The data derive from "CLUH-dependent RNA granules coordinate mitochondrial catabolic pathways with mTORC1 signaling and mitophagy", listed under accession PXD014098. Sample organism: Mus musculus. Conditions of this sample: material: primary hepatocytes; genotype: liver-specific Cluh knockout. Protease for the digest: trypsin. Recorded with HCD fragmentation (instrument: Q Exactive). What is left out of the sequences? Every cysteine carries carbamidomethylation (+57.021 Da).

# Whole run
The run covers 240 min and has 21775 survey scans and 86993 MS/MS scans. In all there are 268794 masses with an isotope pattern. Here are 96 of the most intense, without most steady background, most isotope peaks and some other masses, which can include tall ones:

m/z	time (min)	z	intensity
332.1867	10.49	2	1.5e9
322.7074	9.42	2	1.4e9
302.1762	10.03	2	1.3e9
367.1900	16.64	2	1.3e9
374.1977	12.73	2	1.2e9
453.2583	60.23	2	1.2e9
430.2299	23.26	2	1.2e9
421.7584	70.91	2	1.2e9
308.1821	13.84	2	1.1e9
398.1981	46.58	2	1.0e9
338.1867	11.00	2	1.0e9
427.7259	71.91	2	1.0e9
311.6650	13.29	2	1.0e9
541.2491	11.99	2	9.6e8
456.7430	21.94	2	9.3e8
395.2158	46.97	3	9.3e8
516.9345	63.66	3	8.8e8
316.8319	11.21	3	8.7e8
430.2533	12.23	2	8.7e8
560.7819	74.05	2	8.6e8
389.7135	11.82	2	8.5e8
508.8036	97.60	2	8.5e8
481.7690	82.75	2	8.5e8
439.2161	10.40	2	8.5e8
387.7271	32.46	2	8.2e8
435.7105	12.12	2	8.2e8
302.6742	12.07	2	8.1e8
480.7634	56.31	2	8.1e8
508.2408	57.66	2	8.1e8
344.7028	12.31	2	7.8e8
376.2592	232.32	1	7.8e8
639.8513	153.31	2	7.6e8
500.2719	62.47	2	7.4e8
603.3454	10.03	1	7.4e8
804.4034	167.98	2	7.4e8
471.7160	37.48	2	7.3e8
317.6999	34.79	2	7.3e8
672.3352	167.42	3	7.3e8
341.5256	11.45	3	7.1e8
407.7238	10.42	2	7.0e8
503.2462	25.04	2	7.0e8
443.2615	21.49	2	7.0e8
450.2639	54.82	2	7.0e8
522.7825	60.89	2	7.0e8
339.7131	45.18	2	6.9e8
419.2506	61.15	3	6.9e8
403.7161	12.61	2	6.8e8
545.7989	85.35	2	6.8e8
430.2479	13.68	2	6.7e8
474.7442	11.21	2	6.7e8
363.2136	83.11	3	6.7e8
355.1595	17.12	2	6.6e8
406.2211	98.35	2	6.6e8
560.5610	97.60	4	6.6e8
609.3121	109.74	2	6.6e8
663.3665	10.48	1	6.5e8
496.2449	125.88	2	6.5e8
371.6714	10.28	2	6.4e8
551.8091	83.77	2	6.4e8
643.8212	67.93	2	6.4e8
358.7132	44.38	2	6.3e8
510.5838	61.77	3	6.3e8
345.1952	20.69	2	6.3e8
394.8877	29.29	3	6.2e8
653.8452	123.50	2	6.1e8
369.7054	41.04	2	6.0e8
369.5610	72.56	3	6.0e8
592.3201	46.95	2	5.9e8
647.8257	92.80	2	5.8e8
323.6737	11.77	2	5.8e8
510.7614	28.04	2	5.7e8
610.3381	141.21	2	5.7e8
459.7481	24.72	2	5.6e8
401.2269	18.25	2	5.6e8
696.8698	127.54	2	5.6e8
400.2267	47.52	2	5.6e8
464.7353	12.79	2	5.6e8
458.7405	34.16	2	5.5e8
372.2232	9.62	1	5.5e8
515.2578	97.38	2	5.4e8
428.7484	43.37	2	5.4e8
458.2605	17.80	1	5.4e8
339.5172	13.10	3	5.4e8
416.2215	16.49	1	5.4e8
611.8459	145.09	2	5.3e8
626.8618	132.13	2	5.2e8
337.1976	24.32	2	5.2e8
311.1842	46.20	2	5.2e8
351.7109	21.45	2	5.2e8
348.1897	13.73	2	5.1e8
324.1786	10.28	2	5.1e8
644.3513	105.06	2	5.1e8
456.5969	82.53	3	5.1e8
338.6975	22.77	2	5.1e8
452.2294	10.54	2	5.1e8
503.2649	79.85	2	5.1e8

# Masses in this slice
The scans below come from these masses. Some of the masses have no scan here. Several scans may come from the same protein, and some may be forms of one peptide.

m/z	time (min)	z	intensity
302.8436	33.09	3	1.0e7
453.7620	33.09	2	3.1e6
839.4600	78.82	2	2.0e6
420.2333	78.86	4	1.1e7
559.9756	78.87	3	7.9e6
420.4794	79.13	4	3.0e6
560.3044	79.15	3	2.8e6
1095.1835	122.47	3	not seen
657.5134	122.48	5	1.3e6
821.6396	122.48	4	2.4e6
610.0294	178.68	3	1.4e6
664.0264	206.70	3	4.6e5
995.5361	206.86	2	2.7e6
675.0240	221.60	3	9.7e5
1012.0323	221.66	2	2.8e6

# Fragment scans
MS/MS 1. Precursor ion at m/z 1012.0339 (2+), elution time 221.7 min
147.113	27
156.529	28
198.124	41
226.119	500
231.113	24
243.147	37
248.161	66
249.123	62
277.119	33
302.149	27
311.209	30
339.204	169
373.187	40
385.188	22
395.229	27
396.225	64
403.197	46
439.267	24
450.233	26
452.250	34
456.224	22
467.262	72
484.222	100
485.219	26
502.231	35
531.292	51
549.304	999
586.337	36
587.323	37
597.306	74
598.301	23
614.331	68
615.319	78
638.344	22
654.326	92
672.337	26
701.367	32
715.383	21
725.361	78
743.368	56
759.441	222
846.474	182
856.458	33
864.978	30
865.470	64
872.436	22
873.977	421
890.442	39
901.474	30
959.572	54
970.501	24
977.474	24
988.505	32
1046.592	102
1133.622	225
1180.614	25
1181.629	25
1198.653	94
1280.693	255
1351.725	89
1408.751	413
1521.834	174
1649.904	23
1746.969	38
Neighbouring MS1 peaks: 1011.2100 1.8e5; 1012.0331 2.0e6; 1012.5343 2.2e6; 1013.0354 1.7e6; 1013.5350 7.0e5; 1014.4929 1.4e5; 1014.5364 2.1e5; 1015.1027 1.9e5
Candidates: {"EFPQLGAFSSLSPIPGFTK": 0.99}
Source protein: Malonyl-CoA decarboxylase, mitochondrial (Mlycd, Q99J39)
Interpreted peaks:
- 147.11: y1
- 248.16: y2
- 395.23: y3
- 452.25: y4
- 549.30: y5
- 759.44: y7
- 846.47: y8
- 1046.59: y10
- 1133.62: y11
- 1280.69: y12
- 1351.73: y13
- 1408.75: y14
- 1521.83: y15
- 1649.90: y16
- 873.98: y17^2+
- 277.12: b2
- 502.23: b4
- 615.32: b5
- 672.34: b6
- 743.37: b7
- 890.44: b8
- 977.47: b9
- 531.29: y5-H2O
- 864.98: y17-H2O^2+
- 865.47: y17-NH3^2+
- 484.22: b4-H2O
- 597.31: b5-H2O
- 654.33: b6-H2O
- 725.36: b7-H2O
- 872.44: b8-H2O
- 249.12: a2
- 587.32: a5
- 715.38: a7
- 198.12: int. PQ-CO
- 226.12: int. PQ
- 302.15: int. PGF
- 339.20: int. PQL
- 373.19: int. FPQ
- 396.23: int. PQLG
- 403.20: int. PGFT
- 467.26: int. PQLGA
- 614.33: int. PQLGAF

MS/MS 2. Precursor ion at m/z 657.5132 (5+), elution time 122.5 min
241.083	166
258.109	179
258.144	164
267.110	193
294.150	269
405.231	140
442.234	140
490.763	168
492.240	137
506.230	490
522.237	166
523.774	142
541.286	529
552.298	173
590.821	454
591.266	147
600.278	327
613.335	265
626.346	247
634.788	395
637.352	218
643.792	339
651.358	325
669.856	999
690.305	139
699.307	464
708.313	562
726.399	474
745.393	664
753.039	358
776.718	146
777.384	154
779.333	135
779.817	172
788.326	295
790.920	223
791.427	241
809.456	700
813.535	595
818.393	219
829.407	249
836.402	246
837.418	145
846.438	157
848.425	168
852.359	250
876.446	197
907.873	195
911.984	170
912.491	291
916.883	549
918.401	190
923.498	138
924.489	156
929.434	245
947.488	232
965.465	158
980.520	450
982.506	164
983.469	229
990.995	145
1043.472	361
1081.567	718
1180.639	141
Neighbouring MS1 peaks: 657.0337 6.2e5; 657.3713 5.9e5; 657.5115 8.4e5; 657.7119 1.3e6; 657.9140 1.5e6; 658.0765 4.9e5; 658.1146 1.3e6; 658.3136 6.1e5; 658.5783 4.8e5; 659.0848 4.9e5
Candidates: {"EHGRNELFTDSECQEISAVTGNPVHESLK": 0.99}
Source protein: Malonyl-CoA decarboxylase, mitochondrial (Mlycd, Q99J39)
Interpreted peaks:
- 613.34: y5
- 809.46: y7
- 405.23: y7^2+
- 923.50: y8
- 980.52: y9
- 490.76: y9^2+
- 1081.57: y10
- 541.29: y10^2+
- 1180.64: y11
- 590.82: y11^2+
- 626.35: y12^2+
- 669.86: y13^2+
- 726.40: y14^2+
- 790.92: y15^2+
- 267.11: b2
- 836.40: b7
- 983.47: b8
- 492.24: b8^2+
- 600.28: b10^2+
- 643.79: b11^2+
- 708.31: b12^2+
- 788.33: b13^2+
- 852.36: b14^2+
- 916.88: b15^2+
- 846.44: y16-NH3^2+
- 818.39: b7-H2O
- 965.47: b8-H2O
- 591.27: b10-H2O^2+
- 634.79: b11-H2O^2+
- 699.31: b12-H2O^2+
- 779.33: b13-H2O^2+
- 779.82: b13-NH3^2+
- 907.87: b15-H2O^2+
- 258.11: int. QE
- 258.14: int. SAV
- 791.43: y15^2+ 13C

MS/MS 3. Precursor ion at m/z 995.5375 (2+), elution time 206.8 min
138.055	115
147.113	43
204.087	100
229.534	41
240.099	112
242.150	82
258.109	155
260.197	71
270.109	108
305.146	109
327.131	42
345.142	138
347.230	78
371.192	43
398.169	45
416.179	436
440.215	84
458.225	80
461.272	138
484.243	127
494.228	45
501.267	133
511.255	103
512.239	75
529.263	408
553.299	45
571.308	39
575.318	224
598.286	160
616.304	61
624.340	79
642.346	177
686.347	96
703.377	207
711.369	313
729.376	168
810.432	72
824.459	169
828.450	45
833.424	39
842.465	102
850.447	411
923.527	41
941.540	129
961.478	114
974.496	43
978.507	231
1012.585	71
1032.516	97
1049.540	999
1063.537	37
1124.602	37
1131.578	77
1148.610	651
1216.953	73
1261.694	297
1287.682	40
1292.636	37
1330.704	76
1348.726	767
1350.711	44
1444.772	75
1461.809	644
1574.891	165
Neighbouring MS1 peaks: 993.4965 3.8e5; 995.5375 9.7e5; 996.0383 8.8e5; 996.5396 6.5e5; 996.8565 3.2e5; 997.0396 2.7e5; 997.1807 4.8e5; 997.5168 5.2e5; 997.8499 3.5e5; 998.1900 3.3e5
Candidates: {"ASEQILSLVAQFQNNSKL": 0.99}
Source protein: Malonyl-CoA decarboxylase, mitochondrial (Mlycd, Q99J39)
Interpreted peaks:
- 260.20: y2
- 347.23: y3
- 461.27: y4
- 575.32: y5
- 703.38: y6
- 850.45: y7
- 978.51: y8
- 1049.54: y9
- 1148.61: y10
- 1261.69: y11
- 1348.73: y12
- 1461.81: y13
- 1574.89: y14
- 416.18: b4
- 529.26: b5
- 642.35: b6
- 729.38: b7
- 842.47: b8
- 941.54: b9
- 1287.68: b12
- 686.35: y6-NH3
- 833.42: y7-NH3
- 961.48: y8-NH3
- 1032.52: y9-NH3
- 1131.58: y10-NH3
- 1330.70: y12-H2O
- 1444.77: y13-NH3
- 270.11: b3-H2O
- 398.17: b4-H2O
- 511.26: b5-H2O
- 512.24: b5-NH3
- 624.34: b6-H2O
- 711.37: b7-H2O
- 824.46: b8-H2O
- 923.53: b9-H2O
- 501.27: a5
- 240.10: int. EQ-H2O
- 242.15: int. QI
- 258.11: int. EQ
- 327.13: int. SEQ-H2O
- 345.14: int. SEQ
- 371.19: int. EQI
- 458.23: int. SEQI

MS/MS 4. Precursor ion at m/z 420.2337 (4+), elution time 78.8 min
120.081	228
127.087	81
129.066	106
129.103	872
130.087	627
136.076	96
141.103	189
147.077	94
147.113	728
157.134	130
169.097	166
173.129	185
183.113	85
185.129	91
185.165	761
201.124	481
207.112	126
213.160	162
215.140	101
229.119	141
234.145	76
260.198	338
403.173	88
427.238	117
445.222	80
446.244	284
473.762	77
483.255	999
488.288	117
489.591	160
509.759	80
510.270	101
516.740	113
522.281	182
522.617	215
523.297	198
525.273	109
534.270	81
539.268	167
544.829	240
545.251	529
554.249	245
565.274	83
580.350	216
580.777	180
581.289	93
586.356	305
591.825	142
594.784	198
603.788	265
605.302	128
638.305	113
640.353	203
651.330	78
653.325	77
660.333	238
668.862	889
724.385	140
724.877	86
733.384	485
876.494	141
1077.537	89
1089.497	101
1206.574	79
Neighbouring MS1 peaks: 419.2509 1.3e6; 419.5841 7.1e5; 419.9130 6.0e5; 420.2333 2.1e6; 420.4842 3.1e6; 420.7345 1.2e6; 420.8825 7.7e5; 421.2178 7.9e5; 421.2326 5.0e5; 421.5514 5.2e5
Candidates: {"LVEGPHVREMNGVLK": 0.99}
Source protein: Malonyl-CoA decarboxylase, mitochondrial (Mlycd, Q99J39)
Interpreted peaks:
- 147.11: y1
- 260.20: y2
- 473.76: y8^2+
- 523.30: y9^2+
- 591.83: y10^2+
- 640.35: y11^2+
- 427.24: y11^3+
- 668.86: y12^2+
- 446.24: y12^3+
- 733.38: y13^2+
- 522.28: y14^3+
- 213.16: b2
- 660.33: b12^2+
- 129.10: y1-H2O
- 130.09: y1-NH3
- 724.39: y13-H2O^2+
- 724.88: y13-NH3^2+
- 651.33: b12-H2O^2+
- 185.17: a2
- 522.62: y14^3+ 13C

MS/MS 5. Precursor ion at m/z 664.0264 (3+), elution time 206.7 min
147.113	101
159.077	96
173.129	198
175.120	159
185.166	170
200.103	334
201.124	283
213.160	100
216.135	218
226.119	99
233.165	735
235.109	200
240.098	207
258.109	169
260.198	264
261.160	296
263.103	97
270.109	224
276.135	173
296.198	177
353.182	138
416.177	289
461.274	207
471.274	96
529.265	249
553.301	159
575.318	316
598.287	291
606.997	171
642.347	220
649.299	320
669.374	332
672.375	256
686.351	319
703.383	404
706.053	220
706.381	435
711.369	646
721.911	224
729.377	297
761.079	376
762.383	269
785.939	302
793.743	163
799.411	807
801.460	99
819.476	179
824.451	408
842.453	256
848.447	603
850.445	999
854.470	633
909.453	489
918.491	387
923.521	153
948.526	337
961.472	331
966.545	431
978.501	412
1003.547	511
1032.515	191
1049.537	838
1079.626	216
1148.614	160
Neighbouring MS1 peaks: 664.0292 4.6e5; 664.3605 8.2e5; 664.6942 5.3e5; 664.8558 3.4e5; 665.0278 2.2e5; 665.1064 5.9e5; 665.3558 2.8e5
The same neutral mass as scan 3, at another charge and at about the same time. Recurring here: that scan's y2, y4, y5, y6, y7, y8, y9 and y10.
Candidates: {"ASEQILSLVAQFQNNSKL": 0.99}
Source protein: Malonyl-CoA decarboxylase, mitochondrial (Mlycd, Q99J39)
Interpreted peaks:
- 260.20: y2
- 461.27: y4
- 575.32: y5
- 703.38: y6
- 850.45: y7
- 978.50: y8
- 1049.54: y9
- 1148.61: y10
- 159.08: b2
- 416.18: b4
- 529.27: b5
- 642.35: b6
- 729.38: b7
- 842.45: b8
- 686.35: y6-NH3
- 961.47: y8-NH3
- 1032.52: y9-NH3
- 270.11: b3-H2O
- 711.37: b7-H2O
- 824.45: b8-H2O
- 923.52: b9-H2O

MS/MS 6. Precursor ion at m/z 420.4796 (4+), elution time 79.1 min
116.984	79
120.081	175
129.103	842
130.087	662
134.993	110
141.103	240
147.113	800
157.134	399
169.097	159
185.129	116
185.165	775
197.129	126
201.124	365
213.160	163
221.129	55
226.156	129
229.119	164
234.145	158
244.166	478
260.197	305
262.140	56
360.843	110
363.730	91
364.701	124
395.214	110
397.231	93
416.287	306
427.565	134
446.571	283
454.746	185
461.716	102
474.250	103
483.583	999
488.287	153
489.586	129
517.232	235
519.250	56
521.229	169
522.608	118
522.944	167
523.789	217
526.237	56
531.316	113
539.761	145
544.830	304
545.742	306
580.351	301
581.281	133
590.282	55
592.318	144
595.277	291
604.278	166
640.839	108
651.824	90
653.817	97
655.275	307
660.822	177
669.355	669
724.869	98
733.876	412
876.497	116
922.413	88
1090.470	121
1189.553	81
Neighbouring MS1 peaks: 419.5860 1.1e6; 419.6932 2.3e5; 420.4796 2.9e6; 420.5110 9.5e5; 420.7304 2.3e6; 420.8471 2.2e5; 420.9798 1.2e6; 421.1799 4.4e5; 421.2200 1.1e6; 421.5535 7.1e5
Compared with scan 4, this peptide measures about 0.98 Da heavier. Shared peaks include that scan's b2, y1 and y2. Moved by the same mass, divided by the ion's charge: that scan's b12^2+ to 660.82, y8^2+ to 474.25, y9^2+ to 523.79, y10^2+ to 592.32, y11^2+ to 640.84.
Candidates: {"LVEGPHVREMN(deam)GVLK": 0.99}
Source protein: Malonyl-CoA decarboxylase, mitochondrial (Mlycd, Q99J39)
Interpreted peaks:
- 147.11: y1
- 260.20: y2
- 416.29: y4
- 531.32: y5
- 474.25: y8^2+
- 523.79: y9^2+
- 592.32: y10^2+
- 395.21: y10^3+
- 640.84: y11^2+
- 427.57: y11^3+
- 669.36: y12^2+
- 446.57: y12^3+
- 733.88: y13^2+
- 489.59: y13^3+
- 522.61: y14^3+
- 213.16: b2
- 660.82: b12^2+
- 129.10: y1-H2O
- 130.09: y1-NH3
- 724.87: y13-H2O^2+
- 651.82: b12-H2O^2+
- 185.17: a2
- 201.12: int. VE-CO
- 229.12: int. VE
- 522.94: y14^3+ 13C

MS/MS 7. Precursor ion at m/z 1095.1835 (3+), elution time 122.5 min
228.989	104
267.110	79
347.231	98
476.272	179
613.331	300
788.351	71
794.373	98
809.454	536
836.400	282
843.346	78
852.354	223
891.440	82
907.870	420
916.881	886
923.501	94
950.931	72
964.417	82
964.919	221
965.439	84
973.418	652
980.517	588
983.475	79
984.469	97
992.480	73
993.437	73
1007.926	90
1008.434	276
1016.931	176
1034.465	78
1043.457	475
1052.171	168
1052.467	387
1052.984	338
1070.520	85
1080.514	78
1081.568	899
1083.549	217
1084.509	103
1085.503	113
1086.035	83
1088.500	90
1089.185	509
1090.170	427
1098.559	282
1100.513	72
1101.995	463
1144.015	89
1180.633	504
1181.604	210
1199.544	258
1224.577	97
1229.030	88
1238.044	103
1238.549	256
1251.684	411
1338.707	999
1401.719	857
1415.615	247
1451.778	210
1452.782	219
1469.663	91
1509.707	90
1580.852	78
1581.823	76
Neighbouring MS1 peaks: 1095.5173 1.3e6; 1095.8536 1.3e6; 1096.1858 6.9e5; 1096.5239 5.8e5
The same neutral mass as scan 2, in a different charge state and at about the same time. Recurring here: scan 2's b14^2+, b15^2+, y5, y7, y8, y9, y10 and y11.
Candidates: {"EHGRNELFTDSECQEISAVTGNPVHESLK": 0.99}
Source protein: Malonyl-CoA decarboxylase, mitochondrial (Mlycd, Q99J39)
Interpreted peaks:
- 347.23: y3
- 476.27: y4
- 613.33: y5
- 809.45: y7
- 923.50: y8
- 980.52: y9
- 1081.57: y10
- 1180.63: y11
- 1251.68: y12
- 1338.71: y13
- 1451.78: y14
- 1580.85: y15
- 1100.51: y20^2+
- 1224.58: y22^2+
- 1052.17: y28^3+
- 267.11: b2
- 836.40: b7
- 983.48: b8
- 1084.51: b9
- 1199.54: b10
- 1415.62: b12
- 852.35: b14^2+
- 916.88: b15^2+
- 973.42: b16^2+
- 1016.93: b17^2+
- 1052.47: b18^2+
- 1102.00: b19^2+
- 1238.04: b22^2+
- 843.35: b14-H2O^2+
- 907.87: b15-H2O^2+
- 964.42: b16-H2O^2+
- 964.92: b16-NH3^2+
- 1007.93: b17-H2O^2+
- 1008.43: b17-NH3^2+
- 1043.46: b18-H2O^2+
- 1144.02: b20-NH3^2+
- 1229.03: b22-H2O^2+
- 1089.19: parent-H2O^3+
- 1085.50: b9 13C
- 1238.55: b22^2+ 13C
- 1452.78: y14 13C

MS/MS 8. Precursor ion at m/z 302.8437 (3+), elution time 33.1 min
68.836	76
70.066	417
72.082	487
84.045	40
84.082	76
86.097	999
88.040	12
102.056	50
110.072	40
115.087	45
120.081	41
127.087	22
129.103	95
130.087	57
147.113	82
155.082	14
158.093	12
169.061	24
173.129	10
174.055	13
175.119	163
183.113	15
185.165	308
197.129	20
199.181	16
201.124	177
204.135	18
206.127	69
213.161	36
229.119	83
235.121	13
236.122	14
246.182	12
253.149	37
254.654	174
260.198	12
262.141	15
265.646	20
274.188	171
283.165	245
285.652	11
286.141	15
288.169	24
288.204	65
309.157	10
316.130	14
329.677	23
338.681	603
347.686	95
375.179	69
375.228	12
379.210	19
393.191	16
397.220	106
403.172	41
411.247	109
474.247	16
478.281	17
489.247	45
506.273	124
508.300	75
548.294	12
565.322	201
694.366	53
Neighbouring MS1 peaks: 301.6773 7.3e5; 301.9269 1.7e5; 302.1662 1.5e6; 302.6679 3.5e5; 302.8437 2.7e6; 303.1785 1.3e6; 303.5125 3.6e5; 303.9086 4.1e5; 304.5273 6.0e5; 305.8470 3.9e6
Against scan 4, this peptide measures about 771.40 Da lighter. The peaks in common include scan 4's b2. Moved by the same mass, divided by the ion's charge: scan 4's y10^2+ to 206.13 (y3^2+ here), y11^2+ to 254.65 (y4^2+ here), y12^2+ to 283.17 (y5^2+ here), y13^2+ to 347.69 (y6^2+ here).
Candidates: {"LVEGPHVR": 0.99}
Source protein: Malonyl-CoA decarboxylase, mitochondrial (Mlycd, Q99J39)
Interpreted peaks:
- 175.12: y1
- 274.19: y2
- 411.25: y3
- 206.13: y3^2+
- 508.30: y4
- 254.65: y4^2+
- 565.32: y5
- 283.17: y5^2+
- 694.37: y6
- 347.69: y6^2+
- 397.22: y7^2+
- 213.16: b2
- 158.09: y1-NH3
- 548.29: y5-NH3
- 338.68: y6-H2O^2+
- 185.17: a2
- 127.09: int. GP-CO
- 155.08: int. GP
- 201.12: int. VE-CO
- 229.12: int. VE
- 235.12: int. PH
- 286.14: int. VEG
- 70.07: imm P
- 72.08: imm V
- 84.05: imm E-H2O
- 86.10: imm L/I
- 102.06: imm E
- 110.07: imm H

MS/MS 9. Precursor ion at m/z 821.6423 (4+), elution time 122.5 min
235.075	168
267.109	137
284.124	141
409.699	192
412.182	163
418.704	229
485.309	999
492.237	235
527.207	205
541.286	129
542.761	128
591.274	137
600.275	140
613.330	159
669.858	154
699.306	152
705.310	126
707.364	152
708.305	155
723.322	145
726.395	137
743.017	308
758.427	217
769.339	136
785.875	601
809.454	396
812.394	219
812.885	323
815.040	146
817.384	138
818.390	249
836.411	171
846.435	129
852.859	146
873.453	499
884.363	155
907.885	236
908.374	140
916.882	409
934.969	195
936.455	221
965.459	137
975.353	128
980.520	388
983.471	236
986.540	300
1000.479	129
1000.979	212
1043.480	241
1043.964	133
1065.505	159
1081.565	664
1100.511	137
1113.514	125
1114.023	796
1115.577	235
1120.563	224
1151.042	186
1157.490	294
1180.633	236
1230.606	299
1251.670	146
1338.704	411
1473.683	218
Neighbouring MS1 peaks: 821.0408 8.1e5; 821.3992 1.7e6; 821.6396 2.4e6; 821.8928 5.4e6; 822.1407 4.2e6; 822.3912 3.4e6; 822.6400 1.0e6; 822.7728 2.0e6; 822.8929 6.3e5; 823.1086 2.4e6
The same neutral mass as scan 2, in a different charge state and at about the same time. Recurring here: that scan's y5, y7, y9, y10, y10^2+, y11, y13^2+ and y14^2+.
Candidates: {"EHGRNELFTDSECQEISAVTGNPVHESLK": 0.99}
Source protein: Malonyl-CoA decarboxylase, mitochondrial (Mlycd, Q99J39)
Interpreted peaks:
- 613.33: y5
- 809.45: y7
- 980.52: y9
- 1081.57: y10
- 541.29: y10^2+
- 1180.63: y11
- 1251.67: y12
- 1338.70: y13
- 669.86: y13^2+
- 726.40: y14^2+
- 934.97: y17^2+
- 1100.51: y20^2+
- 1151.04: y21^2+
- 267.11: b2
- 723.32: b6
- 836.41: b7
- 418.70: b7^2+
- 983.47: b8
- 492.24: b8^2+
- 542.76: b9^2+
- 600.28: b10^2+
- 708.31: b12^2+
- 916.88: b15^2+
- 846.44: y16-NH3^2+
- 705.31: b6-H2O
- 818.39: b7-H2O
- 409.70: b7-H2O^2+
- 965.46: b8-H2O
- 591.27: b10-H2O^2+
- 699.31: b12-H2O^2+
- 907.89: b15-H2O^2+
- 908.37: b15-NH3^2+
- 817.38: parent-NH3^4+

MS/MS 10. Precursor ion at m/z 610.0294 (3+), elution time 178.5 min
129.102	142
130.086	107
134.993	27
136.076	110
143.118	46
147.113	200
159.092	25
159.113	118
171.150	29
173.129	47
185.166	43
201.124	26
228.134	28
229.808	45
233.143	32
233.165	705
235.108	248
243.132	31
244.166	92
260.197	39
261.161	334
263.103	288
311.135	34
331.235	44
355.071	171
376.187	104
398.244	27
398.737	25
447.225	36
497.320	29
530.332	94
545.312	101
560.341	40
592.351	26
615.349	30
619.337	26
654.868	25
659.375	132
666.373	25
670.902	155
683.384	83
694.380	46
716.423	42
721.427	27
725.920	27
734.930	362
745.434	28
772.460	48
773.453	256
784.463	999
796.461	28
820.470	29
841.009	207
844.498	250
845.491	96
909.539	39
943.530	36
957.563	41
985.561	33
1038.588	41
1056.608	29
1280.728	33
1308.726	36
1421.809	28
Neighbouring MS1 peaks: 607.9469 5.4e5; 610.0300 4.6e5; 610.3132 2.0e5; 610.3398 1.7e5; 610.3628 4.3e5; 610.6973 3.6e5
Candidates: {"FLVQLRADLLEAQALK": 0.99}
Source protein: Malonyl-CoA decarboxylase, mitochondrial (Mlycd, Q99J39)
Interpreted peaks:
- 147.11: y1
- 260.20: y2
- 331.24: y3
- 530.33: y5
- 659.38: y6
- 772.46: y7
- 670.90: y12^2+
- 734.93: y13^2+
- 784.46: y14^2+
- 841.01: y15^2+
- 261.16: b2
- 943.53: b8
- 129.10: y1-H2O
- 130.09: y1-NH3
- 725.92: y13-H2O^2+
- 1280.73: b11-H2O
- 233.17: a2
- 228.13: int. VQ
- 243.13: int. LE
- 497.32: int. VQLR

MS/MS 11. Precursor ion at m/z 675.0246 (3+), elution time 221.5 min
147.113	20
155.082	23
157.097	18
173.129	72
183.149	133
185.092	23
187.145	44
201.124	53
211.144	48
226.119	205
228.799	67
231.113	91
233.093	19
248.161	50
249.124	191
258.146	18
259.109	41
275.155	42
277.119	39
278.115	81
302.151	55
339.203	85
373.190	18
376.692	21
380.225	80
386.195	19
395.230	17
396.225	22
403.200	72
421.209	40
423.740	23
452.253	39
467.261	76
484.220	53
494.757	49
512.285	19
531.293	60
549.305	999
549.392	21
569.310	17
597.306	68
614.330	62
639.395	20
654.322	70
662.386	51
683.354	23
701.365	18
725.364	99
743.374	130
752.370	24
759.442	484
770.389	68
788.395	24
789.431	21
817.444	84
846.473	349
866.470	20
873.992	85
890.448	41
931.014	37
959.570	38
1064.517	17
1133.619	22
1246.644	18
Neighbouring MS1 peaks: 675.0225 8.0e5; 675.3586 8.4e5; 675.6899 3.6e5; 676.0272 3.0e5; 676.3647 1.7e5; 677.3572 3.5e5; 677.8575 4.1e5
Same neutral mass as scan 1, in a different charge state and at about the same time. Shared peaks include scan 1's y1, y2, y3, y4, y5, y7, y8 and y11.
Candidates: {"EFPQLGAFSSLSPIPGFTK": 0.99}
Source protein: Malonyl-CoA decarboxylase, mitochondrial (Mlycd, Q99J39)
Interpreted peaks:
- 147.11: y1
- 248.16: y2
- 395.23: y3
- 452.25: y4
- 549.31: y5
- 275.16: y5^2+
- 662.39: y6
- 759.44: y7
- 380.23: y7^2+
- 846.47: y8
- 423.74: y8^2+
- 959.57: y9
- 1133.62: y11
- 277.12: b2
- 743.37: b7
- 890.45: b8
- 1064.52: b10
- 531.29: y5-H2O
- 259.11: b2-H2O
- 484.22: b4-H2O
- 597.31: b5-H2O
- 654.32: b6-H2O
- 725.36: b7-H2O
- 249.12: a2
- 155.08: int. PG
- 157.10: int. SP-CO
- 173.13: int. SL-CO
- 183.15: int. PI-CO
- 185.09: int. SP
- 201.12: int. SL
- 211.14: int. PI
- 226.12: int. PQ
- 302.15: int. PGF
- 339.20: int. PQL
- 373.19: int. FPQ
- 396.23: int. PQLG
- 403.20: int. PGFT
- 467.26: int. PQLGA
- 512.29: int. PIPGF
- 614.33: int. PQLGAF

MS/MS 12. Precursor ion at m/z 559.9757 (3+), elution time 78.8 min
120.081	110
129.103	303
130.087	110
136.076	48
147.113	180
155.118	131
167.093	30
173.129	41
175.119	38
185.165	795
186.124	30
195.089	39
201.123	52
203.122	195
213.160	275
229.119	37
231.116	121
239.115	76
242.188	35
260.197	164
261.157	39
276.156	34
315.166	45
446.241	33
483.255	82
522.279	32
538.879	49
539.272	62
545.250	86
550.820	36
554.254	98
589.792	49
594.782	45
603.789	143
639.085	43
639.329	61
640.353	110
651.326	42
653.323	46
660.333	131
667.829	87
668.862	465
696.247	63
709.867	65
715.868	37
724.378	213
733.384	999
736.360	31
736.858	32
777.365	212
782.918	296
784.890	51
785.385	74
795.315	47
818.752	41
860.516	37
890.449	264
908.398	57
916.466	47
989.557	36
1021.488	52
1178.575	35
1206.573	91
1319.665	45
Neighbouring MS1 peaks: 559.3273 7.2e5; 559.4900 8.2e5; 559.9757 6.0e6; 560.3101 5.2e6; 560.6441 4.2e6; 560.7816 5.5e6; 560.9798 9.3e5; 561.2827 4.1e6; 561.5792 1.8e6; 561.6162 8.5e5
The same neutral mass as scan 4, at another charge and at about the same time. Recurring here: scan 4's b2, b12^2+, y1, y2, y11^2+, y12^2+, y13^2+ and y14^3+.
Candidates: {"LVEGPHVREMNGVLK": 0.99}
Source protein: Malonyl-CoA decarboxylase, mitochondrial (Mlycd, Q99J39)
Interpreted peaks:
- 147.11: y1
- 260.20: y2
- 640.35: y11^2+
- 668.86: y12^2+
- 733.38: y13^2+
- 782.92: y14^2+
- 522.28: y14^3+
- 213.16: b2
- 1319.67: b12
- 660.33: b12^2+
- 709.87: b13^2+
- 129.10: y1-H2O
- 130.09: y1-NH3
- 242.19: y2-H2O
- 724.38: y13-H2O^2+
- 651.33: b12-H2O^2+
- 185.17: a2
- 201.12: int. VE-CO
- 229.12: int. VE

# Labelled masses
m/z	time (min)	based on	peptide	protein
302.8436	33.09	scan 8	LVEGPHVR	Mlycd
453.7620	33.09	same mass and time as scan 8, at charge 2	LVEGPHVR	Mlycd
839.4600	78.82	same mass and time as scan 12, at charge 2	LVEGPHVREMNGVLK	Mlycd
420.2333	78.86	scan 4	LVEGPHVREMNGVLK	Mlycd
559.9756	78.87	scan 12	LVEGPHVREMNGVLK	Mlycd
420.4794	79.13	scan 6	LVEGPHVREMN(deam)GVLK	Mlycd
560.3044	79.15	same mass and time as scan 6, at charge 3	LVEGPHVREMN(deam)GVLK	Mlycd
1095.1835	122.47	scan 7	EHGRNELFTDSECQEISAVTGNPVHESLK	Mlycd
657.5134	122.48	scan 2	EHGRNELFTDSECQEISAVTGNPVHESLK	Mlycd
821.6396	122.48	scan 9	EHGRNELFTDSECQEISAVTGNPVHESLK	Mlycd
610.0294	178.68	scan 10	FLVQLRADLLEAQALK	Mlycd
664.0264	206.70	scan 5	ASEQILSLVAQFQNNSKL	Mlycd
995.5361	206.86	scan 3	ASEQILSLVAQFQNNSKL	Mlycd
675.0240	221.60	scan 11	EFPQLGAFSSLSPIPGFTK	Mlycd
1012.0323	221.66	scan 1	EFPQLGAFSSLSPIPGFTK	Mlycd

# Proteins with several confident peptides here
- Scans 1, 2, 3, 4, 5, 6, 7, 8, 9, 10, 11 and 12: 6 peptides of Malonyl-CoA decarboxylase, mitochondrial (Mlycd, Q99J39). These scans cover residues 152-182, 317-335, 347-375 and 475-492 of its 492 residues.